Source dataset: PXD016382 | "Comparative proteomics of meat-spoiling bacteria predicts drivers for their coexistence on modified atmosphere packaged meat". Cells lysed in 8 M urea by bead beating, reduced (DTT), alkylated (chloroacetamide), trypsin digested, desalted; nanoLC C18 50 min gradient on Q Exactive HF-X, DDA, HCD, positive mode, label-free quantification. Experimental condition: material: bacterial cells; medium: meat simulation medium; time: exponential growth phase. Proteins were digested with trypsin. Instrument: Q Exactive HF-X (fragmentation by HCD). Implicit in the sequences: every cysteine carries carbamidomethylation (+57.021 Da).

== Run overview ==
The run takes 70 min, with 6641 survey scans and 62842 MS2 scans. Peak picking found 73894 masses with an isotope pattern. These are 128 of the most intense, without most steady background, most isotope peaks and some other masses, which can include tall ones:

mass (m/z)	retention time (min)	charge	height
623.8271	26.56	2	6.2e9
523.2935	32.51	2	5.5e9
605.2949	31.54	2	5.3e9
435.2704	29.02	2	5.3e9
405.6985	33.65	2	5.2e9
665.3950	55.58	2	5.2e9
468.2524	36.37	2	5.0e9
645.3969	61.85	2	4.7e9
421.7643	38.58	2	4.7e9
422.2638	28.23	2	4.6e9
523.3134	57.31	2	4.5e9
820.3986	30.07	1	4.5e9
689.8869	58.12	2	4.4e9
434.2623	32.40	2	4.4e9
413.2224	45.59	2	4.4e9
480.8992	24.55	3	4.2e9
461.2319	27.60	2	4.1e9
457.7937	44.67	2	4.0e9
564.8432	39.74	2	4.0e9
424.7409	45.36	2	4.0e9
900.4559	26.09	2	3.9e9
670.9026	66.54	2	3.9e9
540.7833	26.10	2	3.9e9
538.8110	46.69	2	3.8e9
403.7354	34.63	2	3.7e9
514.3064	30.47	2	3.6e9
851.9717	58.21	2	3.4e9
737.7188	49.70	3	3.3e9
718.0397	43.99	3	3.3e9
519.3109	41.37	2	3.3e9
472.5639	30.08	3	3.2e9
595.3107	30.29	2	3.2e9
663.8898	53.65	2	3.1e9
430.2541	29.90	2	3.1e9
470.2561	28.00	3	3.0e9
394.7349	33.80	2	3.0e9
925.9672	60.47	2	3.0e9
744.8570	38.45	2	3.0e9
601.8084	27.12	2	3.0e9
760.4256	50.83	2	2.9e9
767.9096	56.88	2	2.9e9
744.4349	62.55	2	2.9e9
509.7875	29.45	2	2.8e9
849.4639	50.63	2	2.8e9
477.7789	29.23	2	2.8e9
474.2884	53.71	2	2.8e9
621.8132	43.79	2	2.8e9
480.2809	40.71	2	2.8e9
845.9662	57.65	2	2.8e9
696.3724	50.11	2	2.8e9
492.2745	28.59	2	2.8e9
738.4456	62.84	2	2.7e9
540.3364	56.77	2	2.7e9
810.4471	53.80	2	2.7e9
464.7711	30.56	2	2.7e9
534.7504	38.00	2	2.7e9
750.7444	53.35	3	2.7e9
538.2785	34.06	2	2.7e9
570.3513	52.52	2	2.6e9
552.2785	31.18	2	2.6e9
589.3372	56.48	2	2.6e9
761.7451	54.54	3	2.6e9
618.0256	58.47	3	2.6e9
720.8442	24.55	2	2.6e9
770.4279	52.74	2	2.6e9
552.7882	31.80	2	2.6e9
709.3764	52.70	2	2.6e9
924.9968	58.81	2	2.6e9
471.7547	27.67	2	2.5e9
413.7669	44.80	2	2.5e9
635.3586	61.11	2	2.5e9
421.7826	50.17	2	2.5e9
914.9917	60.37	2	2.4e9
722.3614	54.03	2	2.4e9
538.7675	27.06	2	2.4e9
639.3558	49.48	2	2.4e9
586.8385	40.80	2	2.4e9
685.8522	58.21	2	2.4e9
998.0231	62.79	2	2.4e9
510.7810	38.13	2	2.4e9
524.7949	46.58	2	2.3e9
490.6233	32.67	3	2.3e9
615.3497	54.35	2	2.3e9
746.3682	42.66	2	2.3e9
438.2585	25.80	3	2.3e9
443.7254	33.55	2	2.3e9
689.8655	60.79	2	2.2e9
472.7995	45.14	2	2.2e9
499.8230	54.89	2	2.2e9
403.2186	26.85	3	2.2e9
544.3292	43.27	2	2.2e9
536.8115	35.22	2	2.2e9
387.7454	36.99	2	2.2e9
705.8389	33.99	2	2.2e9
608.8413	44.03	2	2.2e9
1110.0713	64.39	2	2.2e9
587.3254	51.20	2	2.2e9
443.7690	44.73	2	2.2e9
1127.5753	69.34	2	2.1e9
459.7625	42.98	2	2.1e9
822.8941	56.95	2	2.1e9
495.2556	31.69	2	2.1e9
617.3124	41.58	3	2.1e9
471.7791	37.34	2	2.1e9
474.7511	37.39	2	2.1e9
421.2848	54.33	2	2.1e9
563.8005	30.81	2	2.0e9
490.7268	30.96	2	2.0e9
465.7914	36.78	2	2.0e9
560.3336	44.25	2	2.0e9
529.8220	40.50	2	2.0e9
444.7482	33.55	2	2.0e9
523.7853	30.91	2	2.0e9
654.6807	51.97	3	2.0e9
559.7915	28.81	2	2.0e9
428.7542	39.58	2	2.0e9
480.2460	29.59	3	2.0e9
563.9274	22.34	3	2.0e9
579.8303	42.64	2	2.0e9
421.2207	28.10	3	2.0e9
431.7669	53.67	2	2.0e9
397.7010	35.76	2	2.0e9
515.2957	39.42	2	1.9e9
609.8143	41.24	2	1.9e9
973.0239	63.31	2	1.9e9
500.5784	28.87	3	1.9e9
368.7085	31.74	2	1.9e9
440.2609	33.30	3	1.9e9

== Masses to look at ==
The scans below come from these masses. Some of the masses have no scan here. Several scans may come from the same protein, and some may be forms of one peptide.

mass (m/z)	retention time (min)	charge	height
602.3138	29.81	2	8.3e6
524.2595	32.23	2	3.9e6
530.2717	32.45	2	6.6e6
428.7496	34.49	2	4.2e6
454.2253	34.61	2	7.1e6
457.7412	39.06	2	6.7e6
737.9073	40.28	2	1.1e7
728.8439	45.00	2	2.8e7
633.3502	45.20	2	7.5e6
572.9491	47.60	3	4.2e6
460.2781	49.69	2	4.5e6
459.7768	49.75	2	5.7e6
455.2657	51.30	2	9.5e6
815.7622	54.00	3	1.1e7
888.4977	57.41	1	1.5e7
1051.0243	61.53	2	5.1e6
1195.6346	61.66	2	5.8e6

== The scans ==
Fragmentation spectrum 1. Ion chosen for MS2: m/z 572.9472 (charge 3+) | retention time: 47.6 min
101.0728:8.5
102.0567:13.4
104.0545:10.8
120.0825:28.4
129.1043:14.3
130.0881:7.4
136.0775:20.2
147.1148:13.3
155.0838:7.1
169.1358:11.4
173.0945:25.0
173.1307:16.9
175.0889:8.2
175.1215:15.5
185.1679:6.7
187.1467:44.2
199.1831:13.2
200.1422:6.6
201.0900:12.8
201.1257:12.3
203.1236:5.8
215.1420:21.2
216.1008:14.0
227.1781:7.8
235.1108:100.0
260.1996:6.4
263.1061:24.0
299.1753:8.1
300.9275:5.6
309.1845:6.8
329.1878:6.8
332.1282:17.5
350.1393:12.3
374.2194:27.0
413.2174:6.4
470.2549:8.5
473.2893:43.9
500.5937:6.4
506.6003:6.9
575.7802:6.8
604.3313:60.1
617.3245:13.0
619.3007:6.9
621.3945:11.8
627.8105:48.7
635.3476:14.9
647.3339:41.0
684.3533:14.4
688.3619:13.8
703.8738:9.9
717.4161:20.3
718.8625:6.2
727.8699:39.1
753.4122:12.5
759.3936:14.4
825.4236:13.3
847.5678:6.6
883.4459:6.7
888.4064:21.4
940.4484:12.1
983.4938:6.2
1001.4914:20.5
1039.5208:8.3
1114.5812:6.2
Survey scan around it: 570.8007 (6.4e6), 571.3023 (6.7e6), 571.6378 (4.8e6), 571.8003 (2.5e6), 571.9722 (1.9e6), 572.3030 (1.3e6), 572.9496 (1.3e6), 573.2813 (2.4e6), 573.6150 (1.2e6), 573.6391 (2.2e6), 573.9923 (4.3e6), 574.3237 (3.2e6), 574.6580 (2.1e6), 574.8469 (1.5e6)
Matched peaks: 175.1215 = y1; 470.2549 = y4; 617.3245 = y5; 688.3619 = y6; 825.4236 = y7; 413.2174 = y7++; 940.4484 = y8; 1039.5208 = y9; 627.8105 = y11++; 684.3533 = y12++; 727.8699 = y13++; 263.1061 = b2; 350.1393 = b3; 575.7802 = y10-NH3++; 619.3007 = y11-NH3++; 718.8625 = y13-H2O++; 332.1282 = b3-H2O; 235.1108 = a2; 329.1878 = internal ISQ; 101.0728 = imm Q; 120.0825 = imm F
Proposed peptide: DFSISQVDHAFGTHR (confidence 0.99)
Source protein: Transglycosylase domain-containing protein (RAK27_06790, A0AAW9JXX1)

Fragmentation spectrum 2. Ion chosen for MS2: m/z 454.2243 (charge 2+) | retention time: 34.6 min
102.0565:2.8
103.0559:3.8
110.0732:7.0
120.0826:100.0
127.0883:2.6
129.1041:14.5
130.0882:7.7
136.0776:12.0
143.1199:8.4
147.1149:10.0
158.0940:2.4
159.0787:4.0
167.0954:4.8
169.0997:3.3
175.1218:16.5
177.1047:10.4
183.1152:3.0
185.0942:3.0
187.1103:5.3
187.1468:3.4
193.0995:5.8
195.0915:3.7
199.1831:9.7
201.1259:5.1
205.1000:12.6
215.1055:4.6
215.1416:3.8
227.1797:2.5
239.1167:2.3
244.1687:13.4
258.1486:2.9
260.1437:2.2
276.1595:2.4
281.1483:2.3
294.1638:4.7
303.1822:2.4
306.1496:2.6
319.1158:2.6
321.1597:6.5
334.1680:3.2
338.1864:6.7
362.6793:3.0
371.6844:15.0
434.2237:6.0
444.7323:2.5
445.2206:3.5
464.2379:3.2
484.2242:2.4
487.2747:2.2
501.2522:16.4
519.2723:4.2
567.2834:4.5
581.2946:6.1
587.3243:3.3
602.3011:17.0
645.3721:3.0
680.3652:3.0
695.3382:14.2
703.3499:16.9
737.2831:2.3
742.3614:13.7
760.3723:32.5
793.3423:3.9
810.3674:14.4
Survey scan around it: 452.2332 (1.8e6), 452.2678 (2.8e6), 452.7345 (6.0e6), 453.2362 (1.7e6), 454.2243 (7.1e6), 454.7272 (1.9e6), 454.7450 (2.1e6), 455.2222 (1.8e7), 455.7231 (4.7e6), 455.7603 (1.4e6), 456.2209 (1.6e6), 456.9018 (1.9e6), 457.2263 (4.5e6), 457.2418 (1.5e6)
Matched peaks: 175.1218 = y1; 338.1864 = y2; 501.2522 = y3; 602.3011 = y4; 703.3499 = y5; 760.3723 = y6; 205.1000 = b2; 306.1496 = b3; 158.0940 = y1-NH3; 321.1597 = y2-NH3; 484.2242 = y3-NH3; 742.3614 = y6-H2O; 371.6844 = y6-H2O++; 177.1047 = a2; 445.2206 = precursor-H2O++; 159.0787 = internal GT; 120.0826 = imm F; 136.0776 = imm Y
Proposed peptide: FGTTYYR (confidence 0.99)
Source protein: Transglycosylase domain-containing protein (RAK27_06790, A0AAW9JXX1)

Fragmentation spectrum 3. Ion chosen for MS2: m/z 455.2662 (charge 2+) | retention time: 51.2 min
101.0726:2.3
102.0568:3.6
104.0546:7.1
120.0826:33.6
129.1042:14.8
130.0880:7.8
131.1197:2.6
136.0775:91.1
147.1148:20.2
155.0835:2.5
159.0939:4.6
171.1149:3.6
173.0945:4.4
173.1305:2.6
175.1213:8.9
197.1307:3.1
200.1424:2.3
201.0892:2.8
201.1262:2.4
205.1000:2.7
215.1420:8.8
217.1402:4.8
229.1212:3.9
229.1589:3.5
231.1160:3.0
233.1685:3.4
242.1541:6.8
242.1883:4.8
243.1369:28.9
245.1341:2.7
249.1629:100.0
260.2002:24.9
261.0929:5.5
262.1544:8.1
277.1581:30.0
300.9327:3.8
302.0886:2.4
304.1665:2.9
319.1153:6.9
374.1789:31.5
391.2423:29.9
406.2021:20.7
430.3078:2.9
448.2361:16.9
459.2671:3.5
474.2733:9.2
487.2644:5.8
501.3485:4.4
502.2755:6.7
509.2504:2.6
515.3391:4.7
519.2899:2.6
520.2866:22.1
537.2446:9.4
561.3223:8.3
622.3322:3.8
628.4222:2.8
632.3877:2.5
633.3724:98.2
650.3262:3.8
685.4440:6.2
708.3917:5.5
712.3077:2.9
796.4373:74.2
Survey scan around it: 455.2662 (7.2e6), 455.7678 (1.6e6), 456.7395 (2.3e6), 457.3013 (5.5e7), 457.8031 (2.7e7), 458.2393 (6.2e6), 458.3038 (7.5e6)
Matched peaks: 147.1148 = y1; 260.2002 = y2; 391.2423 = y3; 520.2866 = y4; 633.3724 = y5; 796.4373 = y6; 277.1581 = b2; 519.2899 = b4; 650.3262 = b5; 129.1042 = y1-H2O; 130.0880 = y1-NH3; 242.1883 = y2-H2O; 502.2755 = y4-H2O; 249.1629 = a2; 622.3322 = a5; 215.1420 = internal LE-CO; 217.1402 = internal ML-CO; 243.1369 = internal LE; 245.1341 = internal ML; 261.0929 = internal EM; 374.1789 = internal LEM; 406.2021 = internal YLE; 487.2644 = internal LEML; 537.2446 = internal YLEM; 102.0568 = imm E; 104.0546 = imm M; 136.0775 = imm Y
Proposed peptide: IYLEMLK (confidence 0.99)
Source protein: Transglycosylase domain-containing protein (RAK27_06790, A0AAW9JXX1)

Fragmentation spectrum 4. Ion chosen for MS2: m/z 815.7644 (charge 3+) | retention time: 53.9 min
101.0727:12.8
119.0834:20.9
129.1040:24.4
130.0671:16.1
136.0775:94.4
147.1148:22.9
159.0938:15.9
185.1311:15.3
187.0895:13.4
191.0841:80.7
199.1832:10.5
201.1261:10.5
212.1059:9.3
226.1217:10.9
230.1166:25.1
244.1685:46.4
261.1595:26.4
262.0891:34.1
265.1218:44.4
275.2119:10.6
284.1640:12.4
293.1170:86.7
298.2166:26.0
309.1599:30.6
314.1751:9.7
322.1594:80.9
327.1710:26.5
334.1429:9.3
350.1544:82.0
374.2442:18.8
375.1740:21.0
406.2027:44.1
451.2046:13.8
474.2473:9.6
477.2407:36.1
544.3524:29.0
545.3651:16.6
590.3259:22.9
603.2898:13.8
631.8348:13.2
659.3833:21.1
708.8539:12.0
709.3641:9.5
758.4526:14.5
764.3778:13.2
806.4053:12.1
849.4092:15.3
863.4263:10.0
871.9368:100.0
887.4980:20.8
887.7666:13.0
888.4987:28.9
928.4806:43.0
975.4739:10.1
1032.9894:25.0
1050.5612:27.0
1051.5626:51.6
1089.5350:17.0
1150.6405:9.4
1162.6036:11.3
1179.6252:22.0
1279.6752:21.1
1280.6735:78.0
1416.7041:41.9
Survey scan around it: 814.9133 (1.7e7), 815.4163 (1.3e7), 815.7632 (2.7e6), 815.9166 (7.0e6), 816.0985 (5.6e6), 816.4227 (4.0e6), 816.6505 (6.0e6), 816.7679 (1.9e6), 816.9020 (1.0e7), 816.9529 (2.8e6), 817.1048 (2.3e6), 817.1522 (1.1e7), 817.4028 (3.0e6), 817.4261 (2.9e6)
Matched peaks: 147.1148 = y1; 275.2119 = y2; 849.4092 = y7; 1416.7041 = y12; 708.8539 = y12++; 871.9368 = y15++; 928.4806 = y16++; 293.1170 = b2; 406.2027 = b3; 477.2407 = b4; 590.3259 = b5; 129.1040 = y1-H2O; 764.3778 = y13-NH3++; 863.4263 = y15-NH3++; 265.1218 = a2; 298.2166 = internal LAI; 309.1599 = internal PTQ-H2O; 314.1751 = internal ELA; 327.1710 = internal PTQ; 101.0727 = imm Q; 136.0775 = imm Y
Proposed peptide: YELAIIPTQPEEVISENEDKK (confidence 0.90)
Source protein: Transglycosylase domain-containing protein (RAK27_06790, A0AAW9JXX1)

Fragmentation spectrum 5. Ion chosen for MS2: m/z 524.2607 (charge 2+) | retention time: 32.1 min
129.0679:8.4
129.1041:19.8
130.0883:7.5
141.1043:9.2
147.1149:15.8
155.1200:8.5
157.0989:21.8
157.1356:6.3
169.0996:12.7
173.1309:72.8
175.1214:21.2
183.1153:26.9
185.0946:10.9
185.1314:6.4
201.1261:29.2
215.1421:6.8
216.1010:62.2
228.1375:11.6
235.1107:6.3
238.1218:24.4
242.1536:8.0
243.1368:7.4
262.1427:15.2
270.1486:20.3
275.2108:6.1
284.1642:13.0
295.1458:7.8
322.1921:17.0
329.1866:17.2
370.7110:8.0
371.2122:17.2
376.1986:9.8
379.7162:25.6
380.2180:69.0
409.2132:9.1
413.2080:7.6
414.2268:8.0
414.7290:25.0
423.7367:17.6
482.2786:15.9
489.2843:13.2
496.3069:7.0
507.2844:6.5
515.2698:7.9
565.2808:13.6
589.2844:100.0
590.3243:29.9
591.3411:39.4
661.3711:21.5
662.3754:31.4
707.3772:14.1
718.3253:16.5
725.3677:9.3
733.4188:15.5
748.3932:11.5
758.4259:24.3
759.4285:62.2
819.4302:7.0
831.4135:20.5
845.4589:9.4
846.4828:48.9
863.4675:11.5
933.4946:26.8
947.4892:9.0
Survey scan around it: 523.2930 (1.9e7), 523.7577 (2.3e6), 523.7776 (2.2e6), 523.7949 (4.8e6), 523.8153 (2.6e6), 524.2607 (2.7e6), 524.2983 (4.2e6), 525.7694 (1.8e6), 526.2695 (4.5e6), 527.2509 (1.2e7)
Matched peaks: 175.1214 = y1; 589.2844 = y5; 295.1458 = y5++; 718.3253 = y6; 831.4135 = y7; 216.1010 = b2; 329.1866 = b3
Proposed peptide: TNLEPGMER selected as M+1 (confidence 0.95)
Source protein: Transglycosylase domain-containing protein (RAK27_06790, A0AAW9JXX1)

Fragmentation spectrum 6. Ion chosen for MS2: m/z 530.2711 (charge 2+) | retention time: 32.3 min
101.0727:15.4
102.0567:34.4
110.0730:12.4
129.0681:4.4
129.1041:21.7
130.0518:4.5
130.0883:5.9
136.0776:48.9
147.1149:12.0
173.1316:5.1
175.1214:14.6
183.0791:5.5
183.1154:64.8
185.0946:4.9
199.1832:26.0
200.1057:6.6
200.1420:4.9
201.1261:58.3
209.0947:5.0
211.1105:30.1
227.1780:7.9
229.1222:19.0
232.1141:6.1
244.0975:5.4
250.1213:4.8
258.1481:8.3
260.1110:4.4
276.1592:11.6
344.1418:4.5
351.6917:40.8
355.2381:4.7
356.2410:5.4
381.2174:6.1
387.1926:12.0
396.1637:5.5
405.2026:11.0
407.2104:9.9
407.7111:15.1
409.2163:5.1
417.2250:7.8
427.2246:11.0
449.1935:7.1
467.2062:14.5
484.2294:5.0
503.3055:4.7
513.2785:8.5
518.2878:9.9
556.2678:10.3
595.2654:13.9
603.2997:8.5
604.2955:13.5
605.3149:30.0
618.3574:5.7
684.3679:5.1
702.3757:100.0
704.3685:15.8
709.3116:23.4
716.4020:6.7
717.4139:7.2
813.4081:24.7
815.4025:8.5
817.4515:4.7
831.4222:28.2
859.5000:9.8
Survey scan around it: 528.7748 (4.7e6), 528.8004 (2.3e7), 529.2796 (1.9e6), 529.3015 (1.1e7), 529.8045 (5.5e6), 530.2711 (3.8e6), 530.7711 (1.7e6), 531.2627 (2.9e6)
Matched peaks: 147.1149 = y1; 276.1592 = y2; 405.2026 = y3; 518.2878 = y4; 605.3149 = y5; 702.3757 = y6; 351.6917 = y6++; 831.4222 = y7; 229.1222 = b2; 129.1041 = y1-H2O; 130.0883 = y1-NH3; 258.1481 = y2-H2O; 387.1926 = y3-H2O; 684.3679 = y6-H2O; 813.4081 = y7-H2O; 407.2104 = y7-H2O++; 211.1105 = b2-H2O; 102.0567 = a1; 201.1261 = a2; 185.0946 = internal PS; 427.2246 = internal EPSL; 556.2678 = internal PSLEE
Proposed peptide: EVEPSLEEK (confidence 0.99)
Source protein: Transglycosylase domain-containing protein (RAK27_06790, A0AAW9JXX1)

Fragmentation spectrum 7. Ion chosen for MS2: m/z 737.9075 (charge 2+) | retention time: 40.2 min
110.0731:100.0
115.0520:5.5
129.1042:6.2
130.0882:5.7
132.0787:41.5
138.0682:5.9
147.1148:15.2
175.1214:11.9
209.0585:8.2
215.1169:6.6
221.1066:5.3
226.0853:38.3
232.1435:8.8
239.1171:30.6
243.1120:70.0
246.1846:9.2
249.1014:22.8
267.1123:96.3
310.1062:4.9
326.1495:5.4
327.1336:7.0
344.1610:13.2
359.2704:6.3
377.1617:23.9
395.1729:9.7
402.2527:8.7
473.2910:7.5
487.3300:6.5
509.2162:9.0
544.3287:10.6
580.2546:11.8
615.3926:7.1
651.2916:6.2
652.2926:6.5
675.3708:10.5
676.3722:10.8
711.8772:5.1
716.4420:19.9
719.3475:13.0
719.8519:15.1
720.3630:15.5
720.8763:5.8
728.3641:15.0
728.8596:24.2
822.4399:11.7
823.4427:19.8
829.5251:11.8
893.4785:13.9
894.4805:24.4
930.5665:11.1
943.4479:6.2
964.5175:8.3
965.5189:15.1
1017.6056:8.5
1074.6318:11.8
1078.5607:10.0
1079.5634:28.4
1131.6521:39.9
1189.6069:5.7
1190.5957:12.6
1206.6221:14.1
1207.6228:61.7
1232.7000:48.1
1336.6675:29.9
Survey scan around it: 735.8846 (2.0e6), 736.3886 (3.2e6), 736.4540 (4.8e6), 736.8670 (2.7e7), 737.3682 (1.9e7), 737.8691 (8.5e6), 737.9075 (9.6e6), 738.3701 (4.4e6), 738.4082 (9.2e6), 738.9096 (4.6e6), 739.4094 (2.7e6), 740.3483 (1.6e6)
Matched peaks: 147.1148 = y1; 246.1846 = y2; 359.2704 = y3; 487.3300 = y4; 615.3926 = y5; 716.4420 = y6; 829.5251 = y7; 930.5665 = y8; 1017.6056 = y9; 1074.6318 = y10; 1131.6521 = y11; 1232.7000 = y12; 243.1120 = b2; 344.1610 = b3; 129.1042 = y1-H2O; 130.0882 = y1-NH3; 226.0853 = b2-NH3; 326.1495 = b3-H2O; 327.1336 = b3-NH3; 215.1169 = a2
Proposed peptide: NQTGGSTLTQQLVK (confidence 0.99)
Source protein: Transglycosylase domain-containing protein (RAK27_06790, A0AAW9JXX1)

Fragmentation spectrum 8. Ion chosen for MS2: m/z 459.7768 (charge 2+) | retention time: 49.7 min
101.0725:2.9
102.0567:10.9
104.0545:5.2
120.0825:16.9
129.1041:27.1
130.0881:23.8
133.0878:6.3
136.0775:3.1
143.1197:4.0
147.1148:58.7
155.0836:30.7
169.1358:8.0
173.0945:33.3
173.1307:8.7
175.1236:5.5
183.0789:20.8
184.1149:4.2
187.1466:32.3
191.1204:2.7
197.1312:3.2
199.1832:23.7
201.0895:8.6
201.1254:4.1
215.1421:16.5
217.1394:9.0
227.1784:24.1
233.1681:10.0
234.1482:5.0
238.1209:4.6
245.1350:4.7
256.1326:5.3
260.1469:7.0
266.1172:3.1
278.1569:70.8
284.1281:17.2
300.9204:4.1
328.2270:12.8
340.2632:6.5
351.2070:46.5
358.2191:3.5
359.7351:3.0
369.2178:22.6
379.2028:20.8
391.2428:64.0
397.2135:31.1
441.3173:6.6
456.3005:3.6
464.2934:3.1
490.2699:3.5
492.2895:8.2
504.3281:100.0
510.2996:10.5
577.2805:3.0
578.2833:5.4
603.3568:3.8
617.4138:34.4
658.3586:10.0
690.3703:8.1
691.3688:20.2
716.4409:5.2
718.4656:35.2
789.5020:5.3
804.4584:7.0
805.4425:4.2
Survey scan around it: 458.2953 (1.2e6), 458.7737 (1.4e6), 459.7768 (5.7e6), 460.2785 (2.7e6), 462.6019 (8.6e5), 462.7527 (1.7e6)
Matched peaks: 147.1148 = y1; 278.1569 = y2; 391.2428 = y3; 504.3281 = y4; 617.4138 = y5; 718.4656 = y6; 359.7351 = y6++; 789.5020 = y7; 201.0895 = b2; 129.1041 = y1-H2O; 130.0881 = y1-NH3; 260.1469 = y2-H2O; 183.0789 = b2-H2O; 284.1281 = b3-H2O; 397.2135 = b4-H2O; 510.2996 = b5-H2O; 102.0567 = a1; 173.0945 = a2; 187.1466 = internal TL-CO; 197.1312 = internal TL-H2O; 199.1832 = internal LL-CO; 215.1421 = internal TL; 217.1394 = internal LM-CO; 227.1784 = internal LL; 245.1350 = internal LM; 328.2270 = internal TLL; 340.2632 = internal LLL; 358.2191 = internal LLM; 104.0545 = imm M
Proposed peptide: EATLLLMK (confidence 0.99)
Source protein: Transglycosylase domain-containing protein (RAK27_06790, A0AAW9JXX1)

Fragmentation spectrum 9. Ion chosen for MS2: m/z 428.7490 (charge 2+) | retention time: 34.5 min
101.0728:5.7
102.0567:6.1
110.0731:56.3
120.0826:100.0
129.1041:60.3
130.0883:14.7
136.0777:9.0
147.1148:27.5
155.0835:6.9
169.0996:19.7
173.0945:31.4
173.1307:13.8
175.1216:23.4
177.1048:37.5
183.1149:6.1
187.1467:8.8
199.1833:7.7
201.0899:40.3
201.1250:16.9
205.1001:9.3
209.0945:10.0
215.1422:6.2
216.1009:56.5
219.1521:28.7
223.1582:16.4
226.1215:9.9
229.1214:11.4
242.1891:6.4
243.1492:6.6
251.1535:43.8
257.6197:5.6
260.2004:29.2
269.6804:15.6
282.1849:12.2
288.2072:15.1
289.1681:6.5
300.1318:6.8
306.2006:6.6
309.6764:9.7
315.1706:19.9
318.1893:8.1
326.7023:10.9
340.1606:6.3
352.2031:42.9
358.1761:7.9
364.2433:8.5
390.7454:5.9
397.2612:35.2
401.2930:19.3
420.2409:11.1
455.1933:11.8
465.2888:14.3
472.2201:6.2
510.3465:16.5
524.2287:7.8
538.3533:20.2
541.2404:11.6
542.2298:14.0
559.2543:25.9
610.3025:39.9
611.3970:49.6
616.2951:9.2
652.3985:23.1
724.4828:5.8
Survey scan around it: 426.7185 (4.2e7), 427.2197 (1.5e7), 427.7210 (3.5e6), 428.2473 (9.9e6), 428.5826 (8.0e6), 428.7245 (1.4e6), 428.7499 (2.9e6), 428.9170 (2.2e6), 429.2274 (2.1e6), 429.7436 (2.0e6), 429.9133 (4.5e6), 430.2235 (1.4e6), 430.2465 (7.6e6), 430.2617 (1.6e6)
Matched peaks: 175.1216 = y1; 288.2072 = y2; 401.2930 = y3; 538.3533 = y4; 269.6804 = y4++; 652.3985 = y5; 326.7023 = y5++; 205.1001 = b2; 318.1893 = y5-NH3++; 177.1048 = a2; 110.0731 = imm H; 120.0826 = imm F
Proposed peptide: GFNHILR (confidence 0.95)
Source protein: Transglycosylase domain-containing protein (RAK27_06790, A0AAW9JXX1)
Likely interfering peptide: NKDNSLTLHLK [z=3] - 147.1148 = y1; 243.1492 = b2; 260.2004 = y2; 358.1761 = b3; 397.2612 = y3; 472.2201 = b4; 510.3465 = y4; 559.2543 = b5; 611.3970 = y5; 724.4828 = y6

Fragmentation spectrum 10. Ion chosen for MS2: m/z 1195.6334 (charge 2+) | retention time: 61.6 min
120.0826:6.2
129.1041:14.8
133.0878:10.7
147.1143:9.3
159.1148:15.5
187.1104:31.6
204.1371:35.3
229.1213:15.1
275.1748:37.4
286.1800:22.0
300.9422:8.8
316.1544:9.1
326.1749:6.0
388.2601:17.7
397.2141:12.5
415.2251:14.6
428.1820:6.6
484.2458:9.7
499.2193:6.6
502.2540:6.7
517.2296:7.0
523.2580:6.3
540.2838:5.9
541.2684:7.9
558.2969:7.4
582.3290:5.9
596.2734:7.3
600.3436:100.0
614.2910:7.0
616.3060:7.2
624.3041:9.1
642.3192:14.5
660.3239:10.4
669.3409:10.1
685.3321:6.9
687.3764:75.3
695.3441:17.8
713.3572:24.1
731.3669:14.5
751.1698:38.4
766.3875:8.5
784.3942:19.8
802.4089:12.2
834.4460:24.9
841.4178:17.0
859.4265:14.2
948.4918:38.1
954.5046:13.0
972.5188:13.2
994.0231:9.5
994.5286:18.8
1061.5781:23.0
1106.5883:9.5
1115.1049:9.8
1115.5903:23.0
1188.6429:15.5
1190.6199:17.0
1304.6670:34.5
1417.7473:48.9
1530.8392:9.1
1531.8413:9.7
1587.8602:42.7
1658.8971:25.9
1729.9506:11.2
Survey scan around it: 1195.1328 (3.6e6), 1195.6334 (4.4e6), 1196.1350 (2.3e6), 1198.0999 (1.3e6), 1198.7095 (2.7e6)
Matched peaks: 147.1143 = y1; 204.1371 = y2; 275.1748 = y3; 388.2601 = y4; 600.3436 = y6; 687.3764 = y7; 834.4460 = y8; 948.4918 = y9; 1061.5781 = y10; 1190.6199 = y11; 1304.6670 = y12; 1417.7473 = y13; 1530.8392 = y14; 1587.8602 = y15; 1658.8971 = y16; 1729.9506 = y17; 187.1104 = b2; 286.1800 = b3; 415.2251 = b4; 502.2540 = b5; 660.3239 = b7; 731.3669 = b8; 802.4089 = b9; 859.4265 = b10; 972.5188 = b11; 129.1041 = y1-H2O; 582.3290 = y6-H2O; 397.2141 = b4-H2O; 484.2458 = b5-H2O; 541.2684 = b6-H2O; 642.3192 = b7-H2O; 713.3572 = b8-H2O; 784.3942 = b9-H2O; 841.4178 = b10-H2O; 954.5046 = b11-H2O; 159.1148 = a2; 229.1213 = internal VE; 316.1544 = internal VES; 326.1749 = internal PDL; 120.0826 = imm F; 1531.8413 = y14 isotope
Proposed peptide: SVVESGTAAGILNELNFSPDLAGK selected as M+1 (confidence 0.99)
Source protein: Transglycosylase domain-containing protein (RAK27_06790, A0AAW9JXX1)

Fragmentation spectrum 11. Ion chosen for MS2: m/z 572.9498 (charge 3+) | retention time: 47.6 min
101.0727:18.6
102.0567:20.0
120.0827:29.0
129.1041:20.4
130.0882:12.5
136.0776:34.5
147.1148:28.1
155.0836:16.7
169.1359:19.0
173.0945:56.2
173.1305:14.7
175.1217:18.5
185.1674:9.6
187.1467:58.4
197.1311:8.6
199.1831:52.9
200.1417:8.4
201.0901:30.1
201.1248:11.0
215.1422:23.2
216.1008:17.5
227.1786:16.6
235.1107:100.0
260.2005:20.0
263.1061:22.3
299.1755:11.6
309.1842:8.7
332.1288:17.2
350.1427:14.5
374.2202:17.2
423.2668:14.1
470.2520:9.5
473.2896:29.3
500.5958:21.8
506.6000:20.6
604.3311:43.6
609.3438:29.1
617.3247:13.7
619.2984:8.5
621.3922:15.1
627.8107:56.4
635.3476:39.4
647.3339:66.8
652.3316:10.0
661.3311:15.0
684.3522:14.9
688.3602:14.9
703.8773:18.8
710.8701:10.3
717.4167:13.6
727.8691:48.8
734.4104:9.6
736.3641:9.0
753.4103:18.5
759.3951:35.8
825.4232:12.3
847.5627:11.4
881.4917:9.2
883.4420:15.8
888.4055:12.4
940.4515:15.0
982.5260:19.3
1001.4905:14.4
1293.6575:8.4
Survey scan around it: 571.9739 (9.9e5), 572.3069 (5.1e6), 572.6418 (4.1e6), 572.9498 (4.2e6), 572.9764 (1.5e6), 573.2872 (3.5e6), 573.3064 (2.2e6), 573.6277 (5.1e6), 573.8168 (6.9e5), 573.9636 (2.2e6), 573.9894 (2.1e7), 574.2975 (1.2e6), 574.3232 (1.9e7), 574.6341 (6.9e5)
The same precursor as scan 1 and at about the same time. Recurring here: that scan's y4, y5, y6, y7, y8, y11++, y12++ and y13++.
Matched peaks: 175.1217 = y1; 470.2520 = y4; 617.3247 = y5; 688.3602 = y6; 825.4232 = y7; 940.4515 = y8; 627.8107 = y11++; 684.3522 = y12++; 727.8691 = y13++; 263.1061 = b2; 350.1427 = b3; 619.2984 = y11-NH3++; 332.1288 = b3-H2O; 235.1107 = a2; 101.0727 = imm Q; 120.0827 = imm F
Proposed peptide: DFSISQVDHAFGTHR (confidence 0.99)
Source protein: Transglycosylase domain-containing protein (RAK27_06790, A0AAW9JXX1)

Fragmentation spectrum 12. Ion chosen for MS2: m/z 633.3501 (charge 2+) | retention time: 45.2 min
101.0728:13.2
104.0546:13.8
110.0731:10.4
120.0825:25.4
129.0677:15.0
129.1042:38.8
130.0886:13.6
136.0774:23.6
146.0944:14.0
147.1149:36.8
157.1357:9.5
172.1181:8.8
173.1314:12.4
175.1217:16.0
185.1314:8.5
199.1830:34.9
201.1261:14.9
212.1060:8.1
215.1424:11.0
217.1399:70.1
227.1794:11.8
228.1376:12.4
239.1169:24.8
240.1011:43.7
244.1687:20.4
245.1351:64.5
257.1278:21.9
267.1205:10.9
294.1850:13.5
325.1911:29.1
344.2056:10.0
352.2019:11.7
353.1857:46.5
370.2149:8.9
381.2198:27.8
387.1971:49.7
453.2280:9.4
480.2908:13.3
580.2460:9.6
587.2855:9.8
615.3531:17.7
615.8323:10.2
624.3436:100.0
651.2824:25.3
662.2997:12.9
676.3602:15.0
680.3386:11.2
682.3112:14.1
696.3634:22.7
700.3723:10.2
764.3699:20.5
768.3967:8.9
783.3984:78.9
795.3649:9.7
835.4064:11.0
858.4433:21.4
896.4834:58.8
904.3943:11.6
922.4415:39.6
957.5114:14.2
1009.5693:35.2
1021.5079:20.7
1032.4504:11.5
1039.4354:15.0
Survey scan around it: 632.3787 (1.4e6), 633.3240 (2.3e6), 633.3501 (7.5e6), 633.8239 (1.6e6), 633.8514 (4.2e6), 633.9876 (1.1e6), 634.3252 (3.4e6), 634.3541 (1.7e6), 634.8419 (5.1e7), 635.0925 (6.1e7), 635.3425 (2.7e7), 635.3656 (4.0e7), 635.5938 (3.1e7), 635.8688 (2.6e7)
Matched peaks: 147.1149 = y1; 294.1850 = y2; 381.2198 = y3; 480.2908 = y4; 696.3634 = y6; 783.3984 = y7; 896.4834 = y8; 1009.5693 = y9; 257.1278 = b2; 370.2149 = b3; 129.1042 = y1-H2O; 130.0886 = y1-NH3; 239.1169 = b2-H2O; 240.1011 = b2-NH3; 352.2019 = b3-H2O; 353.1857 = b3-NH3; 768.3967 = b7-H2O; 101.0728 = a1; 624.3436 = precursor-H2O++; 173.1314 = internal LS-CO; 199.1830 = internal IL-CO; 201.1261 = internal LS; 227.1794 = internal IL; 120.0825 = imm F
Proposed peptide: QQILSSEVSFK (confidence 0.99)
Source protein: Transglycosylase domain-containing protein (RAK27_06790, A0AAW9JXX1)
Likely interfering peptide: MLVSALAEM(+15.99)ER [z=2] - 175.1217 = y1; 245.1351 = b2; 344.2056 = b3; 580.2460 = y4; 651.2824 = y5; 764.3699 = y6; 835.4064 = y7; 922.4415 = y8; 1021.5079 = y9

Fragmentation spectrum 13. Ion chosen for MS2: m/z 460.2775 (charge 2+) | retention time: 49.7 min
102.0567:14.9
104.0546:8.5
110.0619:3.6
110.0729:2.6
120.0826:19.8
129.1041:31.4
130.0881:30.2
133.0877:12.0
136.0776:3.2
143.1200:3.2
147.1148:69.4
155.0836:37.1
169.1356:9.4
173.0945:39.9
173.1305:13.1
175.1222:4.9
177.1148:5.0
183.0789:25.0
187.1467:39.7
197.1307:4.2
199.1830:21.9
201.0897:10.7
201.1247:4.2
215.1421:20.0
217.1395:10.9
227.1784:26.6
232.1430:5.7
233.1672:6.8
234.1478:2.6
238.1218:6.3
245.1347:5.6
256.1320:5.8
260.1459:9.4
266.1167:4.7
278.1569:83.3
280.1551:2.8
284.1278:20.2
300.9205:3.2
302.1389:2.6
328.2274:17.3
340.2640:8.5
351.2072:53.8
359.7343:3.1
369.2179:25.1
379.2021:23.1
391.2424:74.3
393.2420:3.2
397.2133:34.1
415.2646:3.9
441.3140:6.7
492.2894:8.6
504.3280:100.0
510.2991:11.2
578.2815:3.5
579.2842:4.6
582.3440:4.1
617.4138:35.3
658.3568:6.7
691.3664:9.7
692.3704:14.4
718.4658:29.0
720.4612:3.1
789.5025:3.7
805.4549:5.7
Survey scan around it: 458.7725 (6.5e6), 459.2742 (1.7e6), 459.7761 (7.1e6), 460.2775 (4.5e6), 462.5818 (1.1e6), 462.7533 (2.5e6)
Matched peaks: 147.1148 = y1; 278.1569 = y2; 391.2424 = y3; 504.3280 = y4; 617.4138 = y5; 718.4658 = y6; 359.7343 = y6++; 789.5025 = y7; 201.0897 = b2; 302.1389 = b3; 129.1041 = y1-H2O; 130.0881 = y1-NH3; 260.1459 = y2-H2O; 183.0789 = b2-H2O; 284.1278 = b3-H2O; 397.2133 = b4-H2O; 510.2991 = b5-H2O; 102.0567 = a1; 173.0945 = a2; 187.1467 = internal TL-CO; 197.1307 = internal TL-H2O; 199.1830 = internal LL-CO; 215.1421 = internal TL; 217.1395 = internal LM-CO; 227.1784 = internal LL; 245.1347 = internal LM; 328.2274 = internal TLL; 340.2640 = internal LLL; 441.3140 = internal TLLL; 104.0546 = imm M
Proposed peptide: EATLLLMK selected as M+1 (confidence 0.99)
Source protein: Transglycosylase domain-containing protein (RAK27_06790, A0AAW9JXX1)

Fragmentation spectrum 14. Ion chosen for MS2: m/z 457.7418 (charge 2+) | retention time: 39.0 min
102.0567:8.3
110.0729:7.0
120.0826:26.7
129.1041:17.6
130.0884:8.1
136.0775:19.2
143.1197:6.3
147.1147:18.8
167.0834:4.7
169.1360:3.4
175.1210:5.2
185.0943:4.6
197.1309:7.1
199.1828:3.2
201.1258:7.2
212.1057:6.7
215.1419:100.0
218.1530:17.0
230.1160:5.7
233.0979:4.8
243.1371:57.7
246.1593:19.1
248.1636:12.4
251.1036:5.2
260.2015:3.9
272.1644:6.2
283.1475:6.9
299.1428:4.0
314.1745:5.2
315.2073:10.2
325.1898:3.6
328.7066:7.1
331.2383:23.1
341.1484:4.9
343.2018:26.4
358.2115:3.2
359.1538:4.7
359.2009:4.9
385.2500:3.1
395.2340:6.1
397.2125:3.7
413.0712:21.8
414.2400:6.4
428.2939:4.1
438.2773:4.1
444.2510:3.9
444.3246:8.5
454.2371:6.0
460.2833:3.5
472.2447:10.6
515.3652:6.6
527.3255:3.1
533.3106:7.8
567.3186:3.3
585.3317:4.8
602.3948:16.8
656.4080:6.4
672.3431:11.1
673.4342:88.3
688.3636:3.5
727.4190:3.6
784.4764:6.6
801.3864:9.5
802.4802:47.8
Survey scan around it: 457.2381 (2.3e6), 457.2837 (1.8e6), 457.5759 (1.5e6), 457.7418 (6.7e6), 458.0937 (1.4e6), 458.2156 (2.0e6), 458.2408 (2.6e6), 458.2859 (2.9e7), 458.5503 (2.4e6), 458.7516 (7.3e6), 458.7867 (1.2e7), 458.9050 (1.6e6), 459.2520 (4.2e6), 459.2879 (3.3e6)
Matched peaks: 147.1147 = y1; 248.1636 = y2; 395.2340 = y3; 672.3431 = y5; 801.3864 = y6; 243.1371 = b2; 129.1041 = y1-H2O; 130.0884 = y1-NH3; 215.1419 = a2; 102.0567 = imm E; 120.0826 = imm F; 136.0775 = imm Y
Proposed peptide: LENYFTK (confidence 0.99)
Source protein: Transglycosylase domain-containing protein (RAK27_06790, A0AAW9JXX1)

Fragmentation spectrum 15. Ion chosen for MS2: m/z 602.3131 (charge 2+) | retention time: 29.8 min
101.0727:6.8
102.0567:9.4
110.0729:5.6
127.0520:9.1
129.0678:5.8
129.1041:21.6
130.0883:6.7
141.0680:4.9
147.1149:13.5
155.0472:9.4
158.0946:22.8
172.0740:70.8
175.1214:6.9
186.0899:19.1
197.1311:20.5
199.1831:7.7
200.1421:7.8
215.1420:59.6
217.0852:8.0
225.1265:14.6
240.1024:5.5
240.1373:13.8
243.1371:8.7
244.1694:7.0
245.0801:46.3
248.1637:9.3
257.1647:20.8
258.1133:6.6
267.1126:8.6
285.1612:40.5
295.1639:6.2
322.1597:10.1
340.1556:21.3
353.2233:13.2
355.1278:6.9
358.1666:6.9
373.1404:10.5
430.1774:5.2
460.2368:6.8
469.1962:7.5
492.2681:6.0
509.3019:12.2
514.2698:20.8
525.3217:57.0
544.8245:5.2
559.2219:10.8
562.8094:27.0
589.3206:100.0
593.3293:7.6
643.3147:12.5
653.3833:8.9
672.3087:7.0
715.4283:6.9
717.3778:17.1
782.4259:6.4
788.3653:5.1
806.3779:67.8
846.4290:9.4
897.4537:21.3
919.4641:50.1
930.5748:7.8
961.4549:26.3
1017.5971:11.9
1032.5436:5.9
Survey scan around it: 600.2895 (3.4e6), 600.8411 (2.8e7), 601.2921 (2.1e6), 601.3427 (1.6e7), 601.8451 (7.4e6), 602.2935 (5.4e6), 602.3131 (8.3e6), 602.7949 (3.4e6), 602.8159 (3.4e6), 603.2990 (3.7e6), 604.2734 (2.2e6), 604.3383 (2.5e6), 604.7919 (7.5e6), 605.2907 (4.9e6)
Matched peaks: 147.1149 = y1; 248.1637 = y2; 514.2698 = y4; 643.3147 = y5; 322.1597 = y5++; 806.3779 = y6; 919.4641 = y7; 460.2368 = y7++; 1032.5436 = y8; 172.0740 = b2; 285.1612 = b3; 129.1041 = y1-H2O; 130.0883 = y1-NH3; 788.3653 = y6-H2O; 155.0472 = b2-NH3; 257.1647 = a3; 430.1774 = internal YEH; 559.2219 = internal YEHE; 102.0567 = imm E; 110.0729 = imm H
Proposed peptide: GNIIYEHETK (confidence 0.99)
Source protein: Transglycosylase domain-containing protein (RAK27_06790, A0AAW9JXX1)
Likely interfering peptide: EIDEQPAVM(+15.99)R [z=2] - 175.1214 = y1; 243.1371 = b2; 358.1666 = b3; 492.2681 = y4; 589.3206 = y5; 717.3778 = y6; 846.4290 = y7; 961.4549 = y8

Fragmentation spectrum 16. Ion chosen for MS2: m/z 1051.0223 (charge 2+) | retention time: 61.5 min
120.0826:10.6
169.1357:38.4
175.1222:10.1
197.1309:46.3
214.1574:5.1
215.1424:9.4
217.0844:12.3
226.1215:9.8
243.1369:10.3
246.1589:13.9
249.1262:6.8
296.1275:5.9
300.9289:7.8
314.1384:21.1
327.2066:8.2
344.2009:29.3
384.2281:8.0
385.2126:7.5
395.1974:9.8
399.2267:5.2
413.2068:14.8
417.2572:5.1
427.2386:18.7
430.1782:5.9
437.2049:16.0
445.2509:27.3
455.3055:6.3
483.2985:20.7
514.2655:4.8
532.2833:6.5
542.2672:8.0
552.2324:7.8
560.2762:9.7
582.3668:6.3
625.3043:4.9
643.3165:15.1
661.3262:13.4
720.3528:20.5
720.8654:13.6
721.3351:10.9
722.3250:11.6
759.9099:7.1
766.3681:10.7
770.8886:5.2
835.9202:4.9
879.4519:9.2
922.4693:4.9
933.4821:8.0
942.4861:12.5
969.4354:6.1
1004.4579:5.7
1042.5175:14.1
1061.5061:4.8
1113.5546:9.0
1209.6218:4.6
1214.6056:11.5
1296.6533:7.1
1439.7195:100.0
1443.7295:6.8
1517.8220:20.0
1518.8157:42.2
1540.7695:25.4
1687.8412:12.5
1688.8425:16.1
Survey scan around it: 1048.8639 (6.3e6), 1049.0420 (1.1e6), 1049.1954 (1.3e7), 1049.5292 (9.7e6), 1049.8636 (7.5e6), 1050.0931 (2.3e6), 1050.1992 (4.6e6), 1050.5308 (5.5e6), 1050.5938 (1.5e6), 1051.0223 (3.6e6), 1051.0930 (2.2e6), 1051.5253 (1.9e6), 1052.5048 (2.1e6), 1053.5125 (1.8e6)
Matched peaks: 175.1222 = y1; 437.2049 = y3; 552.2324 = y4; 766.3681 = y6; 879.4519 = y7; 1042.5175 = y8; 1113.5546 = y9; 1214.6056 = y10; 1439.7195 = y12; 1540.7695 = y13; 770.8886 = y13++; 1687.8412 = y14; 942.4861 = y16++; 217.0844 = b2; 314.1384 = b3; 413.2068 = b4; 560.2762 = b5; 661.3262 = b6; 933.4821 = y16-H2O++; 296.1275 = b3-H2O; 395.1974 = b4-H2O; 542.2672 = b5-H2O; 643.3165 = b6-H2O; 385.2126 = a4; 532.2833 = a5; 169.1357 = internal PV-CO; 197.1309 = internal PV; 215.1424 = internal LT; 226.1215 = internal PQ; 249.1262 = internal FT; 344.2009 = internal PVF; 445.2509 = internal PVFT; 120.0826 = imm F; 1688.8425 = y14 isotope
Proposed peptide: SEPVFTPQTAYLTIDMMR selected as M+1 (confidence 0.99)
Source protein: Transglycosylase domain-containing protein (RAK27_06790, A0AAW9JXX1)

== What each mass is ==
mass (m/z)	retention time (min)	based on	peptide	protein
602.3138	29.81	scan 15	GNIIYEHETK	Transglycosylase domain-containing protein (A0AAW9JXX1)
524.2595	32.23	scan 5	TNLEPGMER selected as M+1	Transglycosylase domain-containing protein (A0AAW9JXX1)
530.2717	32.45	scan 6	EVEPSLEEK	Transglycosylase domain-containing protein (A0AAW9JXX1)
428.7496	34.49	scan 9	GFNHILR	Transglycosylase domain-containing protein (A0AAW9JXX1)
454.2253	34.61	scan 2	FGTTYYR	Transglycosylase domain-containing protein (A0AAW9JXX1)
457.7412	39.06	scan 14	LENYFTK	Transglycosylase domain-containing protein (A0AAW9JXX1)
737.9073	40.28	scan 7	NQTGGSTLTQQLVK	Transglycosylase domain-containing protein (A0AAW9JXX1)
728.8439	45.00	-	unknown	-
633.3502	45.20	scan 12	QQILSSEVSFK	Transglycosylase domain-containing protein (A0AAW9JXX1)
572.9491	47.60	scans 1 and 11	DFSISQVDHAFGTHR	Transglycosylase domain-containing protein (A0AAW9JXX1)
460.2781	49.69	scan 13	EATLLLMK selected as M+1	Transglycosylase domain-containing protein (A0AAW9JXX1)
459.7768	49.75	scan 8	EATLLLMK	Transglycosylase domain-containing protein (A0AAW9JXX1)
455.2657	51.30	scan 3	IYLEMLK	Transglycosylase domain-containing protein (A0AAW9JXX1)
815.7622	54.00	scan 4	YELAIIPTQPEEVISENEDKK	Transglycosylase domain-containing protein (A0AAW9JXX1)
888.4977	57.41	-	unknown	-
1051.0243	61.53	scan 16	SEPVFTPQTAYLTIDMMR selected as M+1	Transglycosylase domain-containing protein (A0AAW9JXX1)
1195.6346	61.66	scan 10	SVVESGTAAGILNELNFSPDLAGK selected as M+1	Transglycosylase domain-containing protein (A0AAW9JXX1)

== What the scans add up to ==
- Scans 1, 2, 3, 4, 5, 6, 7, 8, 9, 10, 11, 12, 13, 14, 15 and 16: 14 peptides of Transglycosylase domain-containing protein (RAK27_06790, A0AAW9JXX1). These scans cover residues 18-24, 111-119, 205-225, 358-382, 394-400, 469-477, 530-537, 598-604, 652-666, 739-745 and 816-867 of its 1100 residues.